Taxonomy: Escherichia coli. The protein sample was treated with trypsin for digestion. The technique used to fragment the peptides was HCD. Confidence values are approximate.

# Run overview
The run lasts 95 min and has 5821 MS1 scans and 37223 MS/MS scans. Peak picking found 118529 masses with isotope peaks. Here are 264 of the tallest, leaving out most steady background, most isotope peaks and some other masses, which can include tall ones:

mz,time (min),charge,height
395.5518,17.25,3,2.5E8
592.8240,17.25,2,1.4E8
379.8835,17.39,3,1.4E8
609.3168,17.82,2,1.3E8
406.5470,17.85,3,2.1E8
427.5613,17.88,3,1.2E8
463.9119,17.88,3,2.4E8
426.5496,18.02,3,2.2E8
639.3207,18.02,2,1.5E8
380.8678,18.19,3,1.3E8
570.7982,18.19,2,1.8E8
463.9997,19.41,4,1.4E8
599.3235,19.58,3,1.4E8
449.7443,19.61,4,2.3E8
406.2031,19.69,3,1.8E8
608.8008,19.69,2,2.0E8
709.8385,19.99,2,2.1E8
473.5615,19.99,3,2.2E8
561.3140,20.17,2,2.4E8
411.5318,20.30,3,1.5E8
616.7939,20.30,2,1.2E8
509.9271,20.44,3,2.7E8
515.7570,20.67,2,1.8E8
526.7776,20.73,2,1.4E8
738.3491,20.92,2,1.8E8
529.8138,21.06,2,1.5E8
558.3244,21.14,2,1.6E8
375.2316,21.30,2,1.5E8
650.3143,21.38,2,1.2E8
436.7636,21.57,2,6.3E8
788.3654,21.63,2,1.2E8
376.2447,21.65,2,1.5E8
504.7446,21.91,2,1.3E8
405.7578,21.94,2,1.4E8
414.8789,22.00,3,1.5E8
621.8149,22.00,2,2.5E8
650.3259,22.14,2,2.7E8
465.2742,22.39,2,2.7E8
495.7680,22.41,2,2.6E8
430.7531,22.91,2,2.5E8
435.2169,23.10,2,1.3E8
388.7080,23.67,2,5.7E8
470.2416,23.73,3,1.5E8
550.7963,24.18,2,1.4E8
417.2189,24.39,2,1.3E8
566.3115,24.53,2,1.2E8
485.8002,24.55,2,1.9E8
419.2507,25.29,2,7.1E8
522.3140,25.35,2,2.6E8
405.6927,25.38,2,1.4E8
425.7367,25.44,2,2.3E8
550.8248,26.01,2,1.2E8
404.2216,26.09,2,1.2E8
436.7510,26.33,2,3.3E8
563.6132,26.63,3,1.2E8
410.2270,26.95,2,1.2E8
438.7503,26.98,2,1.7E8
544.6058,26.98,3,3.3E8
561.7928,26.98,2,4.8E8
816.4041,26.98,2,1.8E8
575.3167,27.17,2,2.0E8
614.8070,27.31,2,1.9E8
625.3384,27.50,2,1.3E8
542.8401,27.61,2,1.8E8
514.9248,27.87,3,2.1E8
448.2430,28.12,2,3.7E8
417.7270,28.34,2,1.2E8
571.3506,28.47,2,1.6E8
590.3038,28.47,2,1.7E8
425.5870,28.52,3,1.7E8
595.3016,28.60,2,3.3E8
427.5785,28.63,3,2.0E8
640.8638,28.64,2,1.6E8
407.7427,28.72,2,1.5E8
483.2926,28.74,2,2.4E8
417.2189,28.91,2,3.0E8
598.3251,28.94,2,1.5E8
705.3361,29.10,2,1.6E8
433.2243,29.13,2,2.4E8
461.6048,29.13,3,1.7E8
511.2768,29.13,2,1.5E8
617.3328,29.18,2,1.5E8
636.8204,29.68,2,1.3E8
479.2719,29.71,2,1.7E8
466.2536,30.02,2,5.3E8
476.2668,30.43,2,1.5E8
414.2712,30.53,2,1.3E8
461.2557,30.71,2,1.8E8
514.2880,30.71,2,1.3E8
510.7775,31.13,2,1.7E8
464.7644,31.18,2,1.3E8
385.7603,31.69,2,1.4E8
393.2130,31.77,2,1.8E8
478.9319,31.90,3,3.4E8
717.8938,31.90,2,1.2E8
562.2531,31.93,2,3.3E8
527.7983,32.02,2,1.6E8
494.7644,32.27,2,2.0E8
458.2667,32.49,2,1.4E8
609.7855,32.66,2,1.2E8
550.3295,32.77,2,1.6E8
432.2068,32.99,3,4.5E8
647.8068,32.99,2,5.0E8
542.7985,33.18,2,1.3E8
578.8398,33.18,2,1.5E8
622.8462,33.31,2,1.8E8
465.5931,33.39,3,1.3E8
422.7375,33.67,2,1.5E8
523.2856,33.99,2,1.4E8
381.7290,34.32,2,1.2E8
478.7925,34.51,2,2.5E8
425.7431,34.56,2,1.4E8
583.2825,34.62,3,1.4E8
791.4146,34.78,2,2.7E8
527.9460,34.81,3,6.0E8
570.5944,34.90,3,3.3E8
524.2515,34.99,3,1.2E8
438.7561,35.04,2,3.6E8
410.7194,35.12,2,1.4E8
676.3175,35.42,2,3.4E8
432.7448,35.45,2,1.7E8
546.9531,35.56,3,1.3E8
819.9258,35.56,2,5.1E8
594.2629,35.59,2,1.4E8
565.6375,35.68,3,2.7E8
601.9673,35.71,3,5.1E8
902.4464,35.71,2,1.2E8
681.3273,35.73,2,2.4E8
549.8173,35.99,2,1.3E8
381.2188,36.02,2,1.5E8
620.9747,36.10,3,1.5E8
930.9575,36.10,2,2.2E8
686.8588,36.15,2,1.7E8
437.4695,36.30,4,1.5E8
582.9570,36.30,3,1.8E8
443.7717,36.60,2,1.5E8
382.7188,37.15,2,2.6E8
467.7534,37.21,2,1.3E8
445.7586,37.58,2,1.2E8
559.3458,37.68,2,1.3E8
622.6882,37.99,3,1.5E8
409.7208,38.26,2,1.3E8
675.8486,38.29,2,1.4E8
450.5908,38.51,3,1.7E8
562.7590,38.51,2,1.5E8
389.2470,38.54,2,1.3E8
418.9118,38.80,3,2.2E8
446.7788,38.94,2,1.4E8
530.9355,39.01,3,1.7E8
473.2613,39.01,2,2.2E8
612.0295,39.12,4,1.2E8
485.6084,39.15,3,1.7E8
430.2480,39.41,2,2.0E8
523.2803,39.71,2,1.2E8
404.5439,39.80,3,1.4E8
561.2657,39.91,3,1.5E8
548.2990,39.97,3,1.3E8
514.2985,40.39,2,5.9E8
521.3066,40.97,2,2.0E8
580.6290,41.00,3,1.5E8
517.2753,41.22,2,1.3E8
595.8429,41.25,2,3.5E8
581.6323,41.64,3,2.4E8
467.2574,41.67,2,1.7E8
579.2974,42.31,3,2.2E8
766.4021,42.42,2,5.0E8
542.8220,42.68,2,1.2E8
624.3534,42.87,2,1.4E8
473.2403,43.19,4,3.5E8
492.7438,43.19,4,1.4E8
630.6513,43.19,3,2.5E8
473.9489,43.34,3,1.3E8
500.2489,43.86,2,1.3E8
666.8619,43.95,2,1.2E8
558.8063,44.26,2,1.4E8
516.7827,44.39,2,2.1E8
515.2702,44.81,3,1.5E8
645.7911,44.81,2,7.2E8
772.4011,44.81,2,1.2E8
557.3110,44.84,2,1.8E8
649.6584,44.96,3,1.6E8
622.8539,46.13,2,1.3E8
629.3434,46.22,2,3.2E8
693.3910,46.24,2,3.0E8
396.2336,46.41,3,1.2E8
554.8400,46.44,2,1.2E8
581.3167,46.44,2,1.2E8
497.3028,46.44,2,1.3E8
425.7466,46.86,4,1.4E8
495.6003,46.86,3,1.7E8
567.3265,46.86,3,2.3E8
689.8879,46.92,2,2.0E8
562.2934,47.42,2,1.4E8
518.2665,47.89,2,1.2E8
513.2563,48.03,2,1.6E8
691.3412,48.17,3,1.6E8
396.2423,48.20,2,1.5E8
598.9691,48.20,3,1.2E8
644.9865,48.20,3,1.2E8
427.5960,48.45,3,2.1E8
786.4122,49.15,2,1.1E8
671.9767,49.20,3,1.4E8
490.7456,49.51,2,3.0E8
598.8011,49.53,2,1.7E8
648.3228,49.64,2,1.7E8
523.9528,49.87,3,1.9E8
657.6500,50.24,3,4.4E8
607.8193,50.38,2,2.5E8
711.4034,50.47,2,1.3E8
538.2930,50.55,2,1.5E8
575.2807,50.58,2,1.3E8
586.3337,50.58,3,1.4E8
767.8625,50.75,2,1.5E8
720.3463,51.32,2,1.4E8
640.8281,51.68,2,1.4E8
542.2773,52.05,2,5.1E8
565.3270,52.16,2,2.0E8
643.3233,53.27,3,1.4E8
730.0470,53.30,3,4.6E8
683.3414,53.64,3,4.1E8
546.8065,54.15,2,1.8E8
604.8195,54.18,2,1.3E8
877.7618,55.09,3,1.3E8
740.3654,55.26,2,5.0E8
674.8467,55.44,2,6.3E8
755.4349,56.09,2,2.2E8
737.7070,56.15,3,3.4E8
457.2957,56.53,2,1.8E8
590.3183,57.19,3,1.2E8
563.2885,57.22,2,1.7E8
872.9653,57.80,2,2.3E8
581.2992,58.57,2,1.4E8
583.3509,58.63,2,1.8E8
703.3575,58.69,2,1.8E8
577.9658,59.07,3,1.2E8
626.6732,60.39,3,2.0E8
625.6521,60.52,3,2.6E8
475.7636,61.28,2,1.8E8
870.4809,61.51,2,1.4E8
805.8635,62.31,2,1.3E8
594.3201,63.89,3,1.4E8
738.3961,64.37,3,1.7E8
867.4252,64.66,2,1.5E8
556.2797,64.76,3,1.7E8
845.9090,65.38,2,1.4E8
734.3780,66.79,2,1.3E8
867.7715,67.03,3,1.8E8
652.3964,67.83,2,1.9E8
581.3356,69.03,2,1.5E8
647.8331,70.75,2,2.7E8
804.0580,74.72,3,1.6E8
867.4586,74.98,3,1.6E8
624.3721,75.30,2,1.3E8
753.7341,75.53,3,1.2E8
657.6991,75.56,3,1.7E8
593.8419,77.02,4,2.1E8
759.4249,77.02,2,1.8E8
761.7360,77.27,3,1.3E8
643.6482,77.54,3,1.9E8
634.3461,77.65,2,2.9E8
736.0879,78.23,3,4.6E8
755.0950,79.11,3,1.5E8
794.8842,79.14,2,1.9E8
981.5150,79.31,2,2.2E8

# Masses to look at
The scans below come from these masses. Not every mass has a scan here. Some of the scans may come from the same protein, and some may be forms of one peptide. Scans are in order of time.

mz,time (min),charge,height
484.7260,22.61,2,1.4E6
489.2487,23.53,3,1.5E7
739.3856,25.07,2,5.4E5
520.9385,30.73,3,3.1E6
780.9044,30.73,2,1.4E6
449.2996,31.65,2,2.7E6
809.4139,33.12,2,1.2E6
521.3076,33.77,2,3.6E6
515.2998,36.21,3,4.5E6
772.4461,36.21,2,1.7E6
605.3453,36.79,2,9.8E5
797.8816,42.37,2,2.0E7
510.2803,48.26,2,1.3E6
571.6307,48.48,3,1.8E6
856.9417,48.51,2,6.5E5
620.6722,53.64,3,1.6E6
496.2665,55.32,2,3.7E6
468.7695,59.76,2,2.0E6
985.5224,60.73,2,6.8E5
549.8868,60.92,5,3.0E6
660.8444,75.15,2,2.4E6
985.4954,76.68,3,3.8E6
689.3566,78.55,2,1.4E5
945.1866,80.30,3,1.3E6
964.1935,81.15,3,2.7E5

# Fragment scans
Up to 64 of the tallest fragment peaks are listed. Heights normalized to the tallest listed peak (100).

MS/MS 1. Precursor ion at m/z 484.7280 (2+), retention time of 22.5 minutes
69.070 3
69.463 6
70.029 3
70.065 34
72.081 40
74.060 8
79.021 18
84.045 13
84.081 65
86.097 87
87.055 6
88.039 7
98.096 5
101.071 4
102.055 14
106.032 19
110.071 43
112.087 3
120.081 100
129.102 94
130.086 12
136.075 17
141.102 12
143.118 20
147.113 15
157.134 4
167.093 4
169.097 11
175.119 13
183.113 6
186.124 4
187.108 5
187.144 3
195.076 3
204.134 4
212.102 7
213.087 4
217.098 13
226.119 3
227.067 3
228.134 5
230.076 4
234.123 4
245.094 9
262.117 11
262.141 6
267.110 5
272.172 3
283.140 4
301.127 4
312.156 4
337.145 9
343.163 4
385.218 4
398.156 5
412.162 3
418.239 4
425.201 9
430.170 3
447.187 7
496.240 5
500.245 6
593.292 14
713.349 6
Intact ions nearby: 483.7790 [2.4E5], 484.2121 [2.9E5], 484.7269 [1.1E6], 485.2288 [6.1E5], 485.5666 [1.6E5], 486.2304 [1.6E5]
Best hit: FNNPAYDK
Match confidence: 0.99
Protein: Periplasmic murein peptide-binding protein MppA (mppA, P77348)
Peak labels:
* 120.081 = imm(F)
* 129.102 = y1-H2O
* 84.081 = imm(K-NH3)
* 70.065 = imm(P)
* 136.075 = imm(Y)
* 147.113 = y1
* 593.292 = y5
* 130.086 = y1-NH3
* 262.117 = b2
* 245.094 = b2-NH3
* 425.201 = y3
* 88.039 = imm(D)
* 447.187 = internal PAYD
* 262.141 = y2
* 87.055 = imm(N)
* 496.240 = y4
* 234.123 = a2
* 283.140 = internal NPA

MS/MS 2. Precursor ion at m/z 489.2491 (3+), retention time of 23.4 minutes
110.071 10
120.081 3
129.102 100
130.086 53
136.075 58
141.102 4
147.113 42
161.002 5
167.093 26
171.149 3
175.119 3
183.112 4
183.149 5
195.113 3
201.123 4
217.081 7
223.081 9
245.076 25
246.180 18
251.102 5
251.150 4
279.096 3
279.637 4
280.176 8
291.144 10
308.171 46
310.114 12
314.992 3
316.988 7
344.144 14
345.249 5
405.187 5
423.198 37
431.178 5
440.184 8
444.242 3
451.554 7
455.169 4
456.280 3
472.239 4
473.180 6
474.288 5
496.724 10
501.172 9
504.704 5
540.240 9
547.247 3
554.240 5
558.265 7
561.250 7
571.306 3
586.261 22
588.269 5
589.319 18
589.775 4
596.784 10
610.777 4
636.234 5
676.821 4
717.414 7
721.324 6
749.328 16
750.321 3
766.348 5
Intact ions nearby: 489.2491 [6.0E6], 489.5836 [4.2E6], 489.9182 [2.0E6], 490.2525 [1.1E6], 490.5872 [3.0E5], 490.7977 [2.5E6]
Best hit: IAQFEQQM[+15.9949]EVVK
Match confidence: 0.90
Protein: Uncharacterized protein YjfJ (yjfJ, P0AF78)
Peak labels:
* 129.102 = y1-H2O
* 130.086 = y1-NH3
* 147.113 = y1
* 246.180 = y2
* 451.554 = y11+++
* 345.249 = y3
* 474.288 = y4
* 676.821 = y11++
* 456.280 = y4-H2O
* 120.081 = imm(F)

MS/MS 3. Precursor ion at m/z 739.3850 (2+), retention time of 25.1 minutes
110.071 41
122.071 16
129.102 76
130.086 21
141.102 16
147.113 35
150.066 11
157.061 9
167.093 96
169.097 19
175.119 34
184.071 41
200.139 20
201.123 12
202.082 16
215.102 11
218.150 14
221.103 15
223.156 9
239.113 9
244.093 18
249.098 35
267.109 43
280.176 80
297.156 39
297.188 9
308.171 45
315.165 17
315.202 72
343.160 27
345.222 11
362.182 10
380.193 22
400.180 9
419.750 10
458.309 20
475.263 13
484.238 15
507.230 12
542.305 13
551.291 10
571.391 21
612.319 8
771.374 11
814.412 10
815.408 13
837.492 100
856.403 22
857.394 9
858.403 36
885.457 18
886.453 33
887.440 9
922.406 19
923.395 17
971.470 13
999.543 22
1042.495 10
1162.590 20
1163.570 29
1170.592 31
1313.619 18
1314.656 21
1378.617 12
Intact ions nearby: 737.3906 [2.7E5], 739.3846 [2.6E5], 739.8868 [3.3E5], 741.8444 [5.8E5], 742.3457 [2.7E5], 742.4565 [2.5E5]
Best hit: [+57.0215]-HIKDEPASLDPAK
Match confidence: 0.40
Lower-ranked matches: H[+57.0215]IKDEPASLDPAK (0.30)
Localization is not certain.
Protein: Periplasmic murein peptide-binding protein MppA (mppA, P77348), if the peptide is right
Peak labels under the best match:
* 167.093 = a1
* 280.176 = a2
* 129.102 = y1-H2O
* 315.202 = y3
* 308.171 = b2
* 110.071 = imm(H)
* 147.113 = y1
* 1170.592 = y11
* 1163.570 = b10
* 380.193 = b6-H2O++
* 130.086 = y1-NH3
* 200.139 = y2-H2O
* 484.238 = internal PASLD
* 218.150 = y2
* 201.123 = y2-NH3
* 1042.495 = y10
* 551.291 = b4

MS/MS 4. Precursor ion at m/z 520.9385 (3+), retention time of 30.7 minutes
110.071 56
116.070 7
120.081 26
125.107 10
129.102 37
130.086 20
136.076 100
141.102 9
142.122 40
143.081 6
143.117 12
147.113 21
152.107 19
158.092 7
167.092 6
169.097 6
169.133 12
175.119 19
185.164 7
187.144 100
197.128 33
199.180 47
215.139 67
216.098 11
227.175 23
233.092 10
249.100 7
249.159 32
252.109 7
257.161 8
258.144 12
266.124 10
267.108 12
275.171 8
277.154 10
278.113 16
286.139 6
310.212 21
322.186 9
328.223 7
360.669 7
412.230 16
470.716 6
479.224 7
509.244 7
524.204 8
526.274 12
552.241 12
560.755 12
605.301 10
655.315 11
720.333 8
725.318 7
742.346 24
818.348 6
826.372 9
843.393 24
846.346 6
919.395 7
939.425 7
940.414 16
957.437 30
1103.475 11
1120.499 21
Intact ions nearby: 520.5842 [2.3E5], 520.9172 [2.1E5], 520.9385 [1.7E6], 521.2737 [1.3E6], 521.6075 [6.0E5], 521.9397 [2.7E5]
Best hit: LTLLYNTSENHQK
Match confidence: 0.99
Protein: Periplasmic murein peptide-binding protein MppA (mppA, P77348)
Peak labels:
* 136.076 = imm(Y)
* 187.144 = a2
* 215.139 = b2
* 110.071 = imm(H)
* 199.180 = internal LL-CO
* 129.102 = y1-H2O
* 197.128 = b2-H2O
* 249.159 = internal LY-CO
* 957.437 = y8
* 742.346 = y6
* 843.393 = y7
* 227.175 = internal LL
* 147.113 = y1
* 1120.499 = y9
* 310.212 = b3-H2O
* 130.086 = y1-NH3
* 940.414 = y8-NH3
* 278.113 = internal YN
* 412.230 = y3
* 560.755 = y9++
* 526.274 = y4
* 552.241 = y9-NH3++
* 258.144 = y2-NH3
* 216.098 = internal NT
* 1103.475 = y9-NH3
* 655.315 = y5
* 277.154 = internal LY
* 266.124 = internal HQ
* 826.372 = y7-NH3
* 275.171 = y2
* 257.161 = y2-H2O
* 252.109 = internal NH
* 725.318 = y6-NH3
* 328.223 = b3
* 479.224 = y8++
* 939.425 = y8-H2O
* 509.244 = y4-NH3

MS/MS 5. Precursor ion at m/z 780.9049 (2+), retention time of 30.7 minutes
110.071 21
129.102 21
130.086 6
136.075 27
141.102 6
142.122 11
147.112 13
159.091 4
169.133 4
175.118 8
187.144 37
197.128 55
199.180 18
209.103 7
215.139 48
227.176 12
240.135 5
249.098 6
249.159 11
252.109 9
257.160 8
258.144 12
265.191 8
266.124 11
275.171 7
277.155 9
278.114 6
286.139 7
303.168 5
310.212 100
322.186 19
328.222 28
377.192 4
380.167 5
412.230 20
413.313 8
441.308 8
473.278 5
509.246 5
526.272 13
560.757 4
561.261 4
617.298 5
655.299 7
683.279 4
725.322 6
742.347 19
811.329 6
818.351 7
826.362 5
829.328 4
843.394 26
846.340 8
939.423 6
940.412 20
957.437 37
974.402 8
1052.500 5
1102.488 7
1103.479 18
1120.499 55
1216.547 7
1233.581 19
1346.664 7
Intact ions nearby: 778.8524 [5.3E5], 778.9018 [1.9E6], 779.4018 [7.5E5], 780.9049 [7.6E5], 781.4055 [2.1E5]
Same neutral mass as scan 4, in a different charge state and at about the same time. Recurring here: that scan's y2, y3, y4, y6, y7, y8, y9 and y9++.
Best hit: LTLLYNTSENHQK
Match confidence: 0.99
Protein: Periplasmic murein peptide-binding protein MppA (mppA, P77348)
Peak labels:
* 310.212 = b3-H2O
* 197.128 = b2-H2O
* 1120.499 = y9
* 215.139 = b2
* 957.437 = y8
* 187.144 = a2
* 328.222 = b3
* 136.075 = imm(Y)
* 843.394 = y7
* 110.071 = imm(H)
* 129.102 = y1-H2O
* 412.230 = y3
* 940.412 = y8-NH3
* 1233.581 = y10
* 742.347 = y6
* 1103.479 = y9-NH3
* 199.180 = internal LL-CO
* 526.272 = y4
* 147.112 = y1
* 258.144 = y2-NH3
* 227.176 = internal LL
* 266.124 = internal HQ
* 249.159 = internal LY-CO
* 252.109 = internal NH
* 277.155 = internal LY
* 257.160 = y2-H2O
* 413.313 = a4
* 441.308 = b4
* 275.171 = y2
* 1216.547 = y10-NH3
* 1346.664 = y11
* 1102.488 = y9-H2O
* 278.114 = internal YN
* 725.322 = y6-NH3
* 130.086 = y1-NH3
* 939.423 = y8-H2O
* 380.167 = internal NHQ
* 826.362 = y7-NH3
* 617.298 = y10++
* 509.246 = y4-NH3
* 561.261 = y9++ isotope
* 560.757 = y9++

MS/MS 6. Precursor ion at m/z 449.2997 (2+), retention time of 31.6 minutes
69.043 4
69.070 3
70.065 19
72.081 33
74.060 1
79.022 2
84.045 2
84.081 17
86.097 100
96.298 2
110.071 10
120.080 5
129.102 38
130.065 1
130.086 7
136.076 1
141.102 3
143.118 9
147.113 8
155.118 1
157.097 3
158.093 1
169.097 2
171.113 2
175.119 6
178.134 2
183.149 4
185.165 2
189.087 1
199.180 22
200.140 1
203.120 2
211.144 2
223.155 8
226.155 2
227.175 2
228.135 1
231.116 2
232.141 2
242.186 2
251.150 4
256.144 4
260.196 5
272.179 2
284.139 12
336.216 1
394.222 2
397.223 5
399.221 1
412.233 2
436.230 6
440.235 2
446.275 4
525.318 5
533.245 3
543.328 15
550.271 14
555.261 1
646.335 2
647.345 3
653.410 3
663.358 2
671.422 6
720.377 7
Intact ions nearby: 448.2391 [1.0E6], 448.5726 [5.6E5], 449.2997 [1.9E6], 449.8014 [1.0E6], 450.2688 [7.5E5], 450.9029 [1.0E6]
Best hit: LIKPWLK
Match confidence: 0.98
Protein: Periplasmic murein peptide-binding protein MppA (mppA, P77348)
Peak labels:
* 86.097 = imm(L/I)
* 129.102 = y1-H2O
* 199.180 = a2
* 70.065 = imm(P)
* 84.081 = imm(K-NH3)
* 543.328 = y4
* 284.139 = internal PW
* 147.113 = y1
* 130.086 = y1-NH3
* 671.422 = y5
* 397.223 = internal PWL
* 260.196 = y2
* 525.318 = y4-H2O
* 256.144 = internal PW-CO
* 446.275 = y3
* 412.233 = internal KPW
* 242.186 = y2-H2O
* 227.175 = b2
* 226.155 = internal KP
* 336.216 = y5++

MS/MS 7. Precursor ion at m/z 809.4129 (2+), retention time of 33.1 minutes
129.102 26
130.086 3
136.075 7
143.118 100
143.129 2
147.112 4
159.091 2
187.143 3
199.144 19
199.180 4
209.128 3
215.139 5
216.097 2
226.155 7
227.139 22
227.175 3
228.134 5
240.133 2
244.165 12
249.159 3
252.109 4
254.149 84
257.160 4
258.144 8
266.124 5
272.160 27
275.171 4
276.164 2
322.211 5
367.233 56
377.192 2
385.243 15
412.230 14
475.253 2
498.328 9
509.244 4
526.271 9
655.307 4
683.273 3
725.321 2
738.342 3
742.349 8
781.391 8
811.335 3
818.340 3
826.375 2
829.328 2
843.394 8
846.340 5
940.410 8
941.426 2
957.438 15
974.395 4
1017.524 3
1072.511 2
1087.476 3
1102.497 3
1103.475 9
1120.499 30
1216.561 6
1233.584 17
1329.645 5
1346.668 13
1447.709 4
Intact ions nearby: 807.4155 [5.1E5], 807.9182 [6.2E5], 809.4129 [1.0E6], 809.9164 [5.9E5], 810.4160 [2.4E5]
Against scan 5, the neutral mass is about 57.02 Da heavier. Shared peaks include that scan's y3, y4, y6, y7, y8, y9, y10 and y11. Moved by the same mass: scan 5's b2 to 272.160, b3 to 385.243, b4 to 498.328.
Best hit: [+57.0215]-LTLLYNTSENHQK
Match confidence: 0.90
Protein: Periplasmic murein peptide-binding protein MppA (mppA, P77348)
Peak labels:
* 143.118 = a1
* 254.149 = b2-H2O
* 367.233 = b3-H2O
* 1120.499 = y9
* 272.160 = b2
* 129.102 = y1-H2O
* 1233.584 = y10
* 957.438 = y8
* 385.243 = b3
* 412.230 = y3
* 1346.668 = y11
* 244.165 = a2
* 526.271 = y4
* 1103.475 = y9-NH3
* 498.328 = b4
* 258.144 = y2-NH3
* 843.394 = y7
* 940.410 = y8-NH3
* 742.349 = y6
* 136.075 = imm(Y)
* 1216.561 = y10-NH3
* 215.139 = internal TL
* 266.124 = internal HQ
* 1329.645 = y11-NH3
* 655.307 = y5
* 147.112 = y1
* 199.180 = internal LL-CO
* 509.244 = y4-NH3
* 252.109 = internal NH
* 257.160 = y2-H2O
* 1447.709 = y12
* 275.171 = y2
* 187.143 = internal TL-CO
* 1102.497 = y9-H2O
* 227.175 = internal LL
* 130.086 = y1-NH3
* 826.375 = y7-NH3
* 216.097 = internal NT
* 725.321 = y6-NH3

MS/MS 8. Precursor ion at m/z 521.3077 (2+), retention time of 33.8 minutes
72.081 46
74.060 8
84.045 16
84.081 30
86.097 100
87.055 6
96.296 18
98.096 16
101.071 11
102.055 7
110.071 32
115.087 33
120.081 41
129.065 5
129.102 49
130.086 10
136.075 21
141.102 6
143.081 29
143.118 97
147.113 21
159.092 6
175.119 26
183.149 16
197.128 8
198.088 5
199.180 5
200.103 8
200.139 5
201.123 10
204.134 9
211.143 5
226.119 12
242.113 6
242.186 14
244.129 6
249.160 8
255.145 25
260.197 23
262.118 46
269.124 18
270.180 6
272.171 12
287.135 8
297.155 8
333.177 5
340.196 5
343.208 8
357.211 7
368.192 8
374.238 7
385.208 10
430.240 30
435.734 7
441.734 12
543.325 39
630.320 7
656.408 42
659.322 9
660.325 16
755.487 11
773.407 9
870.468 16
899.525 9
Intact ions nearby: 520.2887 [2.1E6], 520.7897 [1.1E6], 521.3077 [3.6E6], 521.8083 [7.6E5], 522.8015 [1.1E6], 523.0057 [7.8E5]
Best hit: AAGSVLISAPR
Match confidence: 0.99
Protein: Cell division protein ZapD (zapD, Q8X988)
Peak labels:
* 86.097 = imm(L/I)
* 72.081 = imm(V)
* 656.408 = y6
* 543.325 = y5
* 115.087 = a2
* 430.240 = y4
* 143.081 = b2
* 175.119 = y1
* 255.145 = y2-NH3
* 269.124 = b4-H2O
* 272.171 = y2
* 226.119 = internal GSV-H2O
* 899.525 = y9
* 368.192 = b5-H2O
* 200.103 = b3
* 287.135 = b4
* 343.208 = y3
* 357.211 = internal GSVL
* 244.129 = internal GSV

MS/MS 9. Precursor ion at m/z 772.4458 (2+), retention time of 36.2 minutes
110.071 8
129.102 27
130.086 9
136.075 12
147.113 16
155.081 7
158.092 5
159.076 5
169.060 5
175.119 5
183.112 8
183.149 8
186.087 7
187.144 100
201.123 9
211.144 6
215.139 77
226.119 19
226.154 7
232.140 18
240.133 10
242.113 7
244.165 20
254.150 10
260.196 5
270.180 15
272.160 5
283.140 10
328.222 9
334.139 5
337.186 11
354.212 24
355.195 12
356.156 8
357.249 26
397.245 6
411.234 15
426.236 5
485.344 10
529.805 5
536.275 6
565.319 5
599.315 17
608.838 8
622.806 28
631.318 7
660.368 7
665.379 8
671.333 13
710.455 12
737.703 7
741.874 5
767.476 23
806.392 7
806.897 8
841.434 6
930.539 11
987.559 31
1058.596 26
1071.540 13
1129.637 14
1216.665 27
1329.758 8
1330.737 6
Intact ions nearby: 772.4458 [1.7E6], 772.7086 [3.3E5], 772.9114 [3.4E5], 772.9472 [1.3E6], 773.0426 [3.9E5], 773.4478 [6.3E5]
Best hit: TLLSAAGYGPQKPLK
Match confidence: 0.99
Protein: Periplasmic murein peptide-binding protein MppA (mppA, P77348)
Peak labels:
* 187.144 = a2
* 215.139 = b2
* 987.559 = y9
* 129.102 = y1-H2O
* 1216.665 = y12
* 1058.596 = y10
* 357.249 = y3
* 354.212 = internal PQK
* 767.476 = y7
* 226.119 = internal PQ
* 147.113 = y1
* 411.234 = internal GPQK
* 1129.637 = y11
* 136.075 = imm(Y)
* 710.455 = y6
* 930.539 = y8
* 485.344 = y4
* 283.140 = internal GPQ
* 254.150 = internal LSA-H2O
* 130.086 = y1-NH3
* 328.222 = b3
* 201.123 = internal LS
* 183.149 = internal PL-CO
* 608.838 = y12++
* 183.112 = internal LS-H2O
* 665.379 = y13++
* 1329.758 = y13
* 155.081 = internal GP
* 226.154 = internal KP
* 211.144 = internal PL
* 397.245 = b4-H2O
* 260.196 = y2
* 159.076 = internal SA
* 529.805 = y10++
* 272.160 = internal LSA
* 565.319 = y11++

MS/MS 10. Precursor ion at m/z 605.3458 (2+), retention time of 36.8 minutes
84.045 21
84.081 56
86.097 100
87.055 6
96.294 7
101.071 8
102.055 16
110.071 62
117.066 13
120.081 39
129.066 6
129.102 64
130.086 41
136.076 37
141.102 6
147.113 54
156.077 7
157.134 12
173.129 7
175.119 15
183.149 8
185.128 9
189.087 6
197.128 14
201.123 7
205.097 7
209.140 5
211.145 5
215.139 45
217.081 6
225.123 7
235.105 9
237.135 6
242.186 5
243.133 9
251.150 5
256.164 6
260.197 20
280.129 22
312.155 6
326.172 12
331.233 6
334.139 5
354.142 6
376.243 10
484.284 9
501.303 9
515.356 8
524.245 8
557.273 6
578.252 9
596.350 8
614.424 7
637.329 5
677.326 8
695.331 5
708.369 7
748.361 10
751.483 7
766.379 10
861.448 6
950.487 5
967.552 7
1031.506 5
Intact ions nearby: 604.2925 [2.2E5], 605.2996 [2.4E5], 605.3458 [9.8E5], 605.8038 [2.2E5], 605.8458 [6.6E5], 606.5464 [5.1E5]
Best hit: ELSEHVALALK
Match confidence: 0.99
Protein: L-fuculose phosphate aldolase (fucA, Q8X6R8)
Peak labels:
* 86.097 = imm(L/I)
* 129.102 = y1-H2O
* 110.071 = imm(H)
* 84.081 = imm(K-NH3)
* 147.113 = y1
* 215.139 = a2
* 130.086 = y1-NH3
* 84.045 = imm(E-H2O)
* 260.197 = y2
* 102.055 = a1
* 157.134 = internal AL-CO
* 748.361 = b7-H2O
* 376.243 = y7++
* 766.379 = b7
* 578.252 = b5-H2O
* 484.284 = y9++
* 185.128 = internal AL
* 243.133 = b2
* 515.356 = y5
* 677.326 = b6-H2O
* 596.350 = parent-H2O++
* 614.424 = y6
* 751.483 = y7
* 225.123 = b2-H2O
* 201.123 = internal LS
* 967.552 = y9
* 173.129 = internal LS-CO
* 861.448 = b8-H2O
* 331.233 = y3
* 354.142 = internal SEH
* 312.155 = b3-H2O
* 256.164 = internal ALA
* 189.087 = internal SE-CO
* 237.135 = internal HV
* 217.081 = internal SE
* 695.331 = b6
* 209.140 = internal HV-CO
* 242.186 = y2-H2O
* 950.487 = b9

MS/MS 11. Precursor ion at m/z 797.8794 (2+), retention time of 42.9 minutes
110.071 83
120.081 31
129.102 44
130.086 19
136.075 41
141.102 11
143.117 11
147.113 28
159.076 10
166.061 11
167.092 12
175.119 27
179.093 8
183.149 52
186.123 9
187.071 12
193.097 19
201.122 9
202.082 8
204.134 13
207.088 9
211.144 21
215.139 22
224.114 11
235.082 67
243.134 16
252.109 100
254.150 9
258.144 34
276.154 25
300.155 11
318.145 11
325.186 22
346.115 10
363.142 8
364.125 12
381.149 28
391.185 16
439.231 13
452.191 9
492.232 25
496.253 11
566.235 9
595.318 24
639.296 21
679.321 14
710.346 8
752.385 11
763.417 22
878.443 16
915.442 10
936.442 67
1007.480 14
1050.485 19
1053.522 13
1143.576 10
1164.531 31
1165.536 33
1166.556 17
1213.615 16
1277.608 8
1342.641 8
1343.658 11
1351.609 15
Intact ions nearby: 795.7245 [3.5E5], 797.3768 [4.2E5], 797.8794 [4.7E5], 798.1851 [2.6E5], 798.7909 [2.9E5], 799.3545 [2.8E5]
Best hit: GYPINNPEDVAYSR
Match confidence: 0.99
Protein: Periplasmic murein peptide-binding protein MppA (mppA, P77348)
Peak labels:
* 936.442 = y8
* 136.075 = imm(Y)
* 1165.536 = y10 isotope
* 1164.531 = y10
* 175.119 = y1
* 595.318 = y5
* 325.186 = internal PIN
* 1050.485 = y9
* 193.097 = a2
* 679.321 = y12-NH3++
* 439.231 = internal PINN
* 496.253 = y4
* 318.145 = b3
* 710.346 = y6
* 1277.608 = y11
Another precursor seems to contribute: NHEAGGIYLFTDEK, charge 2, m/z 797.38; its peaks: y1 147.113, b2 252.109, y2 276.154, b3 381.149, y3 391.185, b4 452.191, y4 492.232, b6 566.235, y5 639.296, y6 752.385, y7 915.442, y11 1213.615

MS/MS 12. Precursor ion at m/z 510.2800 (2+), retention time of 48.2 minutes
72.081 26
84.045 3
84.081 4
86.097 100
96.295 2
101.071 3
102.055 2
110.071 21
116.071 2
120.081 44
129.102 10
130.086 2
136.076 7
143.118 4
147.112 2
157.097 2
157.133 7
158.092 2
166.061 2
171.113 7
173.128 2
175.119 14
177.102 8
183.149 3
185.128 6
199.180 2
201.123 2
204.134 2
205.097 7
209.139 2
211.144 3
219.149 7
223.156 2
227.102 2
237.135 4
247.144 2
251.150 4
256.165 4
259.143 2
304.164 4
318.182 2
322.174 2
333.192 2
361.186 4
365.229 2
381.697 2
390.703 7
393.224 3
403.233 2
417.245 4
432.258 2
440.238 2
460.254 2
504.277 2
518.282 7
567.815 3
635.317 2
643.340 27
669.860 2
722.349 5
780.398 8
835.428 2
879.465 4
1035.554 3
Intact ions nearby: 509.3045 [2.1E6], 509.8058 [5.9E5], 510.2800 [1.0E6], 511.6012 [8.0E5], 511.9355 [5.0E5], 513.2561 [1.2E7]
Best hit: LALSMTIDR
Match confidence: 0.99
Protein: Periplasmic murein peptide-binding protein MppA (mppA, P77348)
Peak labels:
* 86.097 = imm(L/I)
* 175.119 = y1
* 157.133 = a2
* 185.128 = b2
* 722.349 = y6
* 835.428 = y7
* 158.092 = y1-NH3
* 635.317 = y5
* 403.233 = y3
* 504.277 = y4

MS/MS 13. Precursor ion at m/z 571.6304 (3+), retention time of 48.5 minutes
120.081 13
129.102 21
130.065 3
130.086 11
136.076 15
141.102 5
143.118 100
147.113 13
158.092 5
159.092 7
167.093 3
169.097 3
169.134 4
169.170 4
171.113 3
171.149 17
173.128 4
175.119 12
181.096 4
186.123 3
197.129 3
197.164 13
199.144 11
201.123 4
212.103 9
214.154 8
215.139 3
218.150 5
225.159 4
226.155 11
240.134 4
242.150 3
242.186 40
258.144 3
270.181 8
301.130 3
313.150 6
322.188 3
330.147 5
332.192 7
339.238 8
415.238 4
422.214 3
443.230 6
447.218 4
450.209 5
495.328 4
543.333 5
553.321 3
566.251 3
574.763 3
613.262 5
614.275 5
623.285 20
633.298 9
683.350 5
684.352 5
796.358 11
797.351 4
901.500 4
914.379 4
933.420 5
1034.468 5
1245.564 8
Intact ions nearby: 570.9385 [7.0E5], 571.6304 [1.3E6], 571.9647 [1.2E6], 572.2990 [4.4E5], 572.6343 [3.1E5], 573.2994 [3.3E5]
Best hit: [+57.0215]-LVVVPNTHYWDNAK
Match confidence: 0.90
Protein: Periplasmic murein peptide-binding protein MppA (mppA, P77348)
Peak labels:
* 143.118 = a1
* 242.186 = a2
* 129.102 = y1-H2O
* 623.285 = y10++
* 171.149 = internal VV-CO
* 136.076 = imm(Y)
* 147.113 = y1
* 796.358 = y6
* 130.086 = y1-NH3
* 199.144 = internal VV
* 633.298 = y5
* 212.103 = internal PN
* 1245.564 = y10
* 270.181 = b2
* 332.192 = y3
* 159.092 = imm(W)
* 313.150 = internal PNT
* 933.420 = y7
* 1034.468 = y8
* 450.209 = internal PNTH
* 614.275 = y10-H2O++
* 218.150 = y2
* 201.123 = y2-NH3
* 447.218 = y4
* 169.134 = internal VP-CO
* 171.113 = b1
* 197.129 = internal VP
* 566.251 = y9-NH3++
* 574.763 = y9++
* 301.130 = internal HY

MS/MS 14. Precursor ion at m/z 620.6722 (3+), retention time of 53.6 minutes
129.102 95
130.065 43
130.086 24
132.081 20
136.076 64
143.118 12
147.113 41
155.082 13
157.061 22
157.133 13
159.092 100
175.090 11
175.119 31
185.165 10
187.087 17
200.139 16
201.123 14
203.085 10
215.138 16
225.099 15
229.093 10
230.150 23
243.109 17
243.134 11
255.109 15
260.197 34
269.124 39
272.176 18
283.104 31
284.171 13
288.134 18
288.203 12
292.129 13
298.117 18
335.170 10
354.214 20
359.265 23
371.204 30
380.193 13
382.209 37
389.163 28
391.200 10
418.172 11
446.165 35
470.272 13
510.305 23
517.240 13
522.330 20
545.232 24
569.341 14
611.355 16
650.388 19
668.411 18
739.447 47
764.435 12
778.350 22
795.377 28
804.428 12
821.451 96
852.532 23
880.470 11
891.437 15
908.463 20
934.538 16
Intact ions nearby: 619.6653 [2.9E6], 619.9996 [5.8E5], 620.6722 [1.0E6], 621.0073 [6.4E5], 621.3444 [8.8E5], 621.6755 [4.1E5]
Best hit: EWTKPGNLIGNGAYVLK
Match confidence: 0.99
Protein: Periplasmic murein peptide-binding protein MppA (mppA, P77348)
Peak labels:
* 159.092 = imm(W)
* 821.451 = y8
* 129.102 = y1-H2O
* 136.076 = imm(Y)
* 147.113 = y1
* 269.124 = internal PGN
* 382.209 = internal PGNL
* 260.197 = y2
* 795.377 = b7-H2O
* 130.086 = y1-NH3
* 359.265 = y3
* 908.463 = b8-H2O
* 522.330 = y4
* 650.388 = y6
* 298.117 = b2-H2O
* 288.134 = a2
* 243.109 = internal NGA
* 934.538 = y9
* 292.129 = internal GAY
* 804.428 = y8-NH3
* 764.435 = y7
* 391.200 = internal GAYV
* 229.093 = internal GNG

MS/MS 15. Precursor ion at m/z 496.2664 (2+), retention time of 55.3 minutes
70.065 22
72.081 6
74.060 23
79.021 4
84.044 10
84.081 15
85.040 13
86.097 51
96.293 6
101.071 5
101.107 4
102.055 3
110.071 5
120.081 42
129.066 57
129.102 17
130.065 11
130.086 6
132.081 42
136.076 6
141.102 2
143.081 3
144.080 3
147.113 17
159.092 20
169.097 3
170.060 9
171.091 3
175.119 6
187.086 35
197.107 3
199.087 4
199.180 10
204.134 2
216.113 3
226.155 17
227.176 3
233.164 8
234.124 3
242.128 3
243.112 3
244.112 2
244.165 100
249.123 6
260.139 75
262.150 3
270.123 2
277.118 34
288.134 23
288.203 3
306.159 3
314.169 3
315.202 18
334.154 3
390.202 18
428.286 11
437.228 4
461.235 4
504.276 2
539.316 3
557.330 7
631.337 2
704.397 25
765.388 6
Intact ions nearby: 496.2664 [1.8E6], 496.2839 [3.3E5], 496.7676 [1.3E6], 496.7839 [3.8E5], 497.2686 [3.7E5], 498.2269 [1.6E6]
Best hit: TWFELAPK
Match confidence: 0.99
Protein: Fumarate reductase subunit C (frdC, P0A8Q2)
Peak labels:
* 244.165 = y2
* 260.139 = a2
* 86.097 = imm(L/I)
* 120.081 = imm(F)
* 277.118 = internal FE
* 704.397 = y6
* 74.060 = a1
* 288.134 = b2
* 70.065 = imm(P)
* 159.092 = imm(W)
* 315.202 = y3
* 390.202 = internal FEL
* 147.113 = y1
* 226.155 = y2-H2O
* 129.102 = y1-H2O
* 84.081 = imm(K-NH3)
* 428.286 = y4
* 84.044 = imm(E-H2O)
* 557.330 = y5
* 130.086 = y1-NH3
* 249.123 = internal FE-CO
* 437.228 = y7-NH3++
* 461.235 = internal FELA
* 101.107 = imm(K)
* 102.055 = imm(E)
* 334.154 = internal WF
* 539.316 = y5-H2O
* 306.159 = internal WF-CO
* 314.169 = internal ELA
* 169.097 = internal AP
* 270.123 = b2-H2O
* 141.102 = internal AP-CO

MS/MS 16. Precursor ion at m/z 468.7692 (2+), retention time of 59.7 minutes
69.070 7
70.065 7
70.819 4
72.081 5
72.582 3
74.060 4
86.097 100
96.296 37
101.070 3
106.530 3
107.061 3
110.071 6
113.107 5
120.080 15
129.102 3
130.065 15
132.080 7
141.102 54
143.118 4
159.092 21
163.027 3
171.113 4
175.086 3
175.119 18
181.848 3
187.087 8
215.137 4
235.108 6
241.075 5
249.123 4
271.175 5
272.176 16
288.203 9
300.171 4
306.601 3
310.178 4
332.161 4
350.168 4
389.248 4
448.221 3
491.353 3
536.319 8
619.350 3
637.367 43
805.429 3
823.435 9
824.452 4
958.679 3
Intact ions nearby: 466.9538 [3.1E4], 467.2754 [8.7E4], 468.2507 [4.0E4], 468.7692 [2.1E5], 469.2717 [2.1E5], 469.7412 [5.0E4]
Best hit: IWTFTLR
Match confidence: 0.99
Protein: Periplasmic murein peptide-binding protein MppA (mppA, P77348)
Peak labels:
* 86.097 = imm(L/I)
* 637.367 = y5
* 159.092 = imm(W)
* 175.119 = y1
* 272.176 = a2
* 120.080 = imm(F)
* 288.203 = y2
* 536.319 = y4
* 271.175 = y2-NH3
* 74.060 = imm(T)
* 249.123 = internal TF
* 332.161 = internal TFT-H2O
* 300.171 = b2
* 389.248 = y3
* 215.137 = internal TL
* 350.168 = internal TFT
* 310.178 = y5-H2O++
* 805.429 = y6-H2O
* 619.350 = y5-H2O

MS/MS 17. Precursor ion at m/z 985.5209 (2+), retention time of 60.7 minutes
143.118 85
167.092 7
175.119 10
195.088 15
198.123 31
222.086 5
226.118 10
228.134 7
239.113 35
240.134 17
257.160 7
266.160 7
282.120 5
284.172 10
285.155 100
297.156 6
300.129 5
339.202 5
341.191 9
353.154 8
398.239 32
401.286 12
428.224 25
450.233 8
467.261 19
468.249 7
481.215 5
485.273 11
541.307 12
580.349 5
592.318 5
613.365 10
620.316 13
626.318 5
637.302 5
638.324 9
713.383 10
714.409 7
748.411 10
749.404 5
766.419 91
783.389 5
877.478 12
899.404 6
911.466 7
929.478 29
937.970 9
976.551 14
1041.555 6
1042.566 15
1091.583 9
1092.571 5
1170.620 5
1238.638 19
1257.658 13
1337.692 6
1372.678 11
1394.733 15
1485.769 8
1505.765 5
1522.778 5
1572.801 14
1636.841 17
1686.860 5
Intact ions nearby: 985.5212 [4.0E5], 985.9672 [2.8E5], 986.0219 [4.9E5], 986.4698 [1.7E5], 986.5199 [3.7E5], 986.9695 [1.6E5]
Best hit: [+57.0215]-LNLSLDSQLYPQISGHK
Match confidence: 0.70
Protein: Cell division protein ZapD (zapD, Q8X988), if the peptide is right
Peak labels:
* 285.155 = b2
* 766.419 = y7
* 143.118 = a1
* 398.239 = b3
* 198.123 = internal PQ-CO
* 929.478 = y8
* 428.224 = y4
* 467.261 = b4-H2O
* 195.088 = internal GH
* 1042.566 = y9
* 1572.801 = y14
* 620.316 = internal PQISGH
* 1257.658 = y11
* 541.307 = y5
* 1372.678 = y12
* 485.273 = b4
* 713.383 = b6
* 226.118 = internal PQ
* 748.411 = y7-H2O
* 284.172 = y2
* 341.191 = y3
* 1485.769 = y13
* 468.249 = b4-NH3
* 257.160 = a2
* 167.092 = internal GH-CO
* 228.134 = internal NL
* 911.466 = y8-H2O
* 266.160 = y2-H2O
* 1041.555 = b9
* 783.389 = b7-NH3
* 580.349 = b5-H2O
* 339.202 = internal PQI
* 1686.860 = b15
* 282.120 = internal SGH
* 1170.620 = y10

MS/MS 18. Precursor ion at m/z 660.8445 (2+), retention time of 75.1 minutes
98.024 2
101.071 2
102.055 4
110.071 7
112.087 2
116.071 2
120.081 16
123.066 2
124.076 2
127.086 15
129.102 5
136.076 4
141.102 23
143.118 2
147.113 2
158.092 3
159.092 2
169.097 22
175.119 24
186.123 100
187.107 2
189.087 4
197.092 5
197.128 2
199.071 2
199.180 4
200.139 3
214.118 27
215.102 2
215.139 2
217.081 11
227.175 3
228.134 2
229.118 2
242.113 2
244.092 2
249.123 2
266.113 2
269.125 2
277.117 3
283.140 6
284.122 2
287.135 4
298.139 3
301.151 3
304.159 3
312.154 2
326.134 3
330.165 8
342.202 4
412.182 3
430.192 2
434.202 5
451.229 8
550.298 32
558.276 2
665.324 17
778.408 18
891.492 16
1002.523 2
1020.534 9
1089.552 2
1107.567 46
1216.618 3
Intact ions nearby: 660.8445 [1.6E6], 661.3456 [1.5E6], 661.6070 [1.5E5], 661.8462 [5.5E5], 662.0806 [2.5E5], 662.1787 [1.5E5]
Best hit: NVSELLDVFER
Match confidence: 0.99
Protein: Cell division protein ZapD (zapD, Q8X988)
Peak labels:
* 186.123 = a2
* 1107.567 = y9
* 550.298 = y4
* 214.118 = b2
* 175.119 = y1
* 169.097 = internal VS-H2O
* 778.408 = y6
* 665.324 = y5
* 891.492 = y7
* 120.081 = imm(F)
* 217.081 = internal SE
* 1020.534 = y8
* 330.165 = internal SEL
* 451.229 = y3
* 283.140 = b3-H2O
* 197.092 = b2-NH3
* 434.202 = y3-NH3
* 342.202 = internal LLD
* 199.180 = internal LL-CO
* 102.055 = imm(E)
* 287.135 = y2-NH3
* 189.087 = internal SE-CO
* 301.151 = b3
* 412.182 = b4-H2O
* 277.117 = internal FE
* 227.175 = internal LL
* 304.159 = y2
* 158.092 = y1-NH3
* 187.107 = internal VS
* 312.154 = internal SEL-H2O
* 284.122 = b3-NH3
* 199.071 = internal SE-H2O
* 1089.552 = y9-H2O
* 229.118 = internal LD
* 249.123 = internal FE-CO
* 430.192 = b4
* 1002.523 = y8-H2O
* 112.087 = imm(R-NH3)
* 215.102 = internal DV

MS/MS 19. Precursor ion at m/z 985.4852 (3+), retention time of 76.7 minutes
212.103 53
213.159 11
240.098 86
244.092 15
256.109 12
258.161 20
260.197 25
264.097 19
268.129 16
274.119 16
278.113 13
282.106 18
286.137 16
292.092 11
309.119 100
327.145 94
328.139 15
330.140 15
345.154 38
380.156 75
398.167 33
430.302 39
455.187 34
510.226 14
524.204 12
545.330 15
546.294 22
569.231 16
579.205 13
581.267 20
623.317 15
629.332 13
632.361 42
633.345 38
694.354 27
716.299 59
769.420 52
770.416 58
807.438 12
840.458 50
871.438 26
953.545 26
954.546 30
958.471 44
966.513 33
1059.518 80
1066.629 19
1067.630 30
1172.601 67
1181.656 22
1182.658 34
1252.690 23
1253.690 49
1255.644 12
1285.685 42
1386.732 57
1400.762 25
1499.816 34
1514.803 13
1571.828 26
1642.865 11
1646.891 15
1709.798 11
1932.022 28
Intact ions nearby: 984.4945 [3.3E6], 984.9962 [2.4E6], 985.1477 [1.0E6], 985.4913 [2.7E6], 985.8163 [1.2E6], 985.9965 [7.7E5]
Best hit: ASWVGDYNEPSTFLTLLTSTHSGNISR isolated at M+1
Match confidence: 0.90
Protein: Periplasmic murein peptide-binding protein MppA (mppA, P77348)
Peak labels:
* 327.145 = b3-H2O
* 1059.518 = y10
* 1172.601 = y11
* 1386.732 = y13
* 958.471 = y9
* 1285.685 = y12
* 345.154 = b3
* 1499.816 = y14
* 966.513 = y18++
* 1932.022 = y18
* 871.438 = y8
* 546.294 = y5
* 268.129 = internal PST-H2O
* 286.137 = internal PST
* 1646.891 = y15

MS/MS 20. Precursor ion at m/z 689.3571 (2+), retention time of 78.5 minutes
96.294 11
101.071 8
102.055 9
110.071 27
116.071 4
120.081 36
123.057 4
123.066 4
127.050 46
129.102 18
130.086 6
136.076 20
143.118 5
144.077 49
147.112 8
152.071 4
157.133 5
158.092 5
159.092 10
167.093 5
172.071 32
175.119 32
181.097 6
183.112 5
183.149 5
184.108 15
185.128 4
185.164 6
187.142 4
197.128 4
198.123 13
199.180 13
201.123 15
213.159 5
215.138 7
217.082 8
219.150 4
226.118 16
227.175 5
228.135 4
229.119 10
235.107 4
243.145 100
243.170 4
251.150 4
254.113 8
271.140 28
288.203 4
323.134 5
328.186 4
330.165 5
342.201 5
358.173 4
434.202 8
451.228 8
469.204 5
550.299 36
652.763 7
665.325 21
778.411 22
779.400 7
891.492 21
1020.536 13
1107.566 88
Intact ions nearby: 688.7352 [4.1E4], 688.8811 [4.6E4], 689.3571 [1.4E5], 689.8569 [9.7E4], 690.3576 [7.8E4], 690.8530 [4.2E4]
Compared with scan 18, this peptide measures about 57.03 Da heavier. The peaks in common include that scan's y1, y3, y4, y5, y6, y7, y8 and y9. Shifted by that mass: scan 18's b2 to 271.140, b3 to 358.173.
Best hit: [+57.0215]-NVSELLDVFER
Match confidence: 0.85
Protein: Cell division protein ZapD (zapD, Q8X988)
Peak labels:
* 243.145 = a2
* 1107.566 = y9
* 144.077 = a1
* 120.081 = imm(F)
* 550.299 = y4
* 175.119 = y1
* 172.071 = b1
* 271.140 = b2
* 778.411 = y6
* 891.492 = y7
* 665.325 = y5
* 201.123 = internal LD-CO
* 199.180 = internal LL-CO
* 1020.536 = y8
* 229.119 = internal LD
* 102.055 = imm(E)
* 217.082 = internal SE
* 451.228 = y3
* 254.113 = b2-NH3
* 434.202 = y3-NH3
* 469.204 = b4-H2O
* 342.201 = internal LLD
* 330.165 = internal SEL
* 158.092 = y1-NH3
* 227.175 = internal LL
* 328.186 = internal LDV
* 358.173 = b3

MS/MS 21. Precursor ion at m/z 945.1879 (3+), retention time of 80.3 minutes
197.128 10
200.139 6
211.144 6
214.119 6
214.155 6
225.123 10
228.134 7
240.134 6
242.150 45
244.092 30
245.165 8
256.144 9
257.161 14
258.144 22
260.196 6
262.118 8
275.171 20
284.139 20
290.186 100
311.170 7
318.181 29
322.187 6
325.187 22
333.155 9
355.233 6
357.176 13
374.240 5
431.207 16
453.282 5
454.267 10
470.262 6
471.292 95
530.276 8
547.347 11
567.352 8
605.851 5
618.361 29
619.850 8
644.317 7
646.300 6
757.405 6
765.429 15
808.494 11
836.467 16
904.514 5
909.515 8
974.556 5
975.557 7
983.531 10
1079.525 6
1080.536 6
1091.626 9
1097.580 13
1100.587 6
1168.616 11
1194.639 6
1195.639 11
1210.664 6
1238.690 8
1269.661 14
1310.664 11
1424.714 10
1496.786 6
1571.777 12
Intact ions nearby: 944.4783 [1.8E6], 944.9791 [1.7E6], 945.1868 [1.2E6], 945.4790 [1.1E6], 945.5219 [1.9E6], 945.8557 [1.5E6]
Best hit: IQLDKPLPWFVNLTANFAFFPVQK
Match confidence: 0.99
Protein: Periplasmic murein peptide-binding protein MppA (mppA, P77348)
Peak labels:
* 471.292 = y4
* 242.150 = b2
* 618.361 = y5
* 258.144 = y2-NH3
* 325.187 = internal PVQ
* 284.139 = internal PW
* 275.171 = y2
* 431.207 = internal PWF
* 836.467 = y7
* 765.429 = y6
* 257.161 = y2-H2O
* 1269.661 = y11
* 357.176 = internal QLD
* 1097.580 = y9
* 808.494 = b7
* 1168.616 = y10
* 225.123 = b2-NH3
* 983.531 = y8
* 454.267 = y4-NH3
* 197.128 = internal PV
* 333.155 = internal ANF
* 1091.626 = b9
* 256.144 = internal PW-CO
* 1238.690 = b10
* 262.118 = internal NF
* 530.276 = internal PWFV
* 619.850 = b10++
* 644.317 = internal PWFVN
* 228.134 = internal NL
* 214.155 = a2
* 757.405 = internal PWFVNL
* 355.233 = b3
* 470.262 = b4
* 214.119 = internal VN
* 1496.786 = y13
* 200.139 = internal NL-CO
* 211.144 = internal PL
* 374.240 = y3
* 453.282 = y4-H2O

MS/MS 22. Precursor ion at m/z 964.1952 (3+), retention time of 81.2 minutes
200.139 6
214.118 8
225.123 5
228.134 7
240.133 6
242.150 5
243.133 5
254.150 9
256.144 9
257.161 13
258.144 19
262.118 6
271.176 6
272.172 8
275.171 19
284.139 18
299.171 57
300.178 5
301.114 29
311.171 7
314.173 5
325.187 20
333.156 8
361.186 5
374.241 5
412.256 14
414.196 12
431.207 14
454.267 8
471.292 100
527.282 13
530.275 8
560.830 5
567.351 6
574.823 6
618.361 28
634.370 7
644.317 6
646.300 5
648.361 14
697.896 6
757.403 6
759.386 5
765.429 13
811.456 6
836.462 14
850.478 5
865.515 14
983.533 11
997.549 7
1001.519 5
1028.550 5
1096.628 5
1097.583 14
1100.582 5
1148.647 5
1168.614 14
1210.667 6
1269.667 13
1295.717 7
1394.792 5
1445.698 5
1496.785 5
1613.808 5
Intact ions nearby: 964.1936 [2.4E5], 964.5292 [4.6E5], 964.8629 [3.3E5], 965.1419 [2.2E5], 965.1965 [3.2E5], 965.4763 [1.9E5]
Against scan 21, the neutral mass is about 57.02 Da heavier. Recurring here: that scan's y5, y6, y7, y8, y9, y10, y11 and y13. Shifted by that mass: scan 21's b2 to 299.171, b3 to 412.256, b4 to 527.282, b7 to 865.515, b9 to 1148.647.
Best hit: [+57.0215]-IQLDKPLPWFVNLTANFAFFPVQK
Match confidence: 0.70
Protein: Periplasmic murein peptide-binding protein MppA (mppA, P77348), if the peptide is right
Peak labels:
* 471.292 = y4
* 299.171 = b2
* 618.361 = y5
* 325.187 = internal PVQ
* 275.171 = y2
* 258.144 = y2-NH3
* 284.139 = internal PW
* 865.515 = b7
* 412.256 = b3
* 648.361 = b10++
* 836.462 = y7
* 1168.614 = y10
* 1097.583 = y9
* 431.207 = internal PWF
* 257.161 = y2-H2O
* 527.282 = b4
* 1269.667 = y11
* 765.429 = y6
* 983.533 = y8
* 256.144 = internal PW-CO
* 454.267 = y4-NH3
* 333.156 = internal ANF
* 214.118 = internal VN
* 530.275 = internal PWFV
* 228.134 = internal NL
* 1295.717 = b10
* 644.317 = internal PWFVN
* 811.456 = b13++
* 574.823 = b9++
* 757.403 = internal PWFVNL
* 697.896 = b11++
* 200.139 = internal NL-CO
* 271.176 = a2
* 262.118 = internal NF
* 1496.785 = y13
* 374.241 = y3
* 1148.647 = b9
* 242.150 = internal QL
* 1394.792 = b11
* 361.186 = internal FVN

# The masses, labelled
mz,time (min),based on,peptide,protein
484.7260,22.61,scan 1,FNNPAYDK,mppA
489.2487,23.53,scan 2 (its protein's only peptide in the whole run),IAQFEQQM[+15.9949]EVVK,yjfJ (rests on one peptide)
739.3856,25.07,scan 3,[+57.0215]-HIKDEPASLDPAK (only a guess),"mppA, if the peptide is right"
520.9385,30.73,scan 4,LTLLYNTSENHQK,mppA
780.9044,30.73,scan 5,LTLLYNTSENHQK,mppA
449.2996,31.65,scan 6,LIKPWLK,mppA
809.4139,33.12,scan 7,[+57.0215]-LTLLYNTSENHQK,mppA
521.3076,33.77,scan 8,AAGSVLISAPR,zapD
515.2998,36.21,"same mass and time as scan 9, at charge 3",TLLSAAGYGPQKPLK,mppA
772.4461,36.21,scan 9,TLLSAAGYGPQKPLK,mppA
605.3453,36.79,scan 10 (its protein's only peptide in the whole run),ELSEHVALALK,fucA (rests on one peptide)
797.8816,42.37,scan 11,GYPINNPEDVAYSR,mppA
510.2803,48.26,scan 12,LALSMTIDR,mppA
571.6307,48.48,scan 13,[+57.0215]-LVVVPNTHYWDNAK,mppA
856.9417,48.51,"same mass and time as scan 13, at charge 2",[+57.0215]-LVVVPNTHYWDNAK,mppA
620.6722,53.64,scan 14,EWTKPGNLIGNGAYVLK,mppA
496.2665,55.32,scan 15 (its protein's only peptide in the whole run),TWFELAPK,frdC (rests on one peptide)
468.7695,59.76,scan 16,IWTFTLR,mppA
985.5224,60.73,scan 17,[+57.0215]-LNLSLDSQLYPQISGHK (uncertain),"zapD, if the peptide is right"
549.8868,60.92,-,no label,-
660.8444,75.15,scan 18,NVSELLDVFER,zapD
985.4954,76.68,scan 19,ASWVGDYNEPSTFLTLLTSTHSGNISR isolated at M+1,mppA
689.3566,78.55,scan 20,[+57.0215]-NVSELLDVFER,zapD
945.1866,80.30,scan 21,IQLDKPLPWFVNLTANFAFFPVQK,mppA
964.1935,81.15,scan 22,[+57.0215]-IQLDKPLPWFVNLTANFAFFPVQK (uncertain),"mppA, if the peptide is right"

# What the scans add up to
- Scans 1, 4, 5, 6, 7, 9, 11, 12, 13, 14, 16, 19 and 21: 11 peptides of Periplasmic murein peptide-binding protein MppA (mppA, P77348). These scans cover residues 93-99, 168-191, 199-215, 223-236, 311-319, 366-393, 434-468 and 510-530 of its 537 residues. Scans 3 and 22 may belong here too.
- Scans 8, 18 and 20: 2 peptides of Cell division protein ZapD (zapD, Q8X988). These scans cover residues 46-56 and 97-107 of its 247 residues. Scan 17 may belong here too.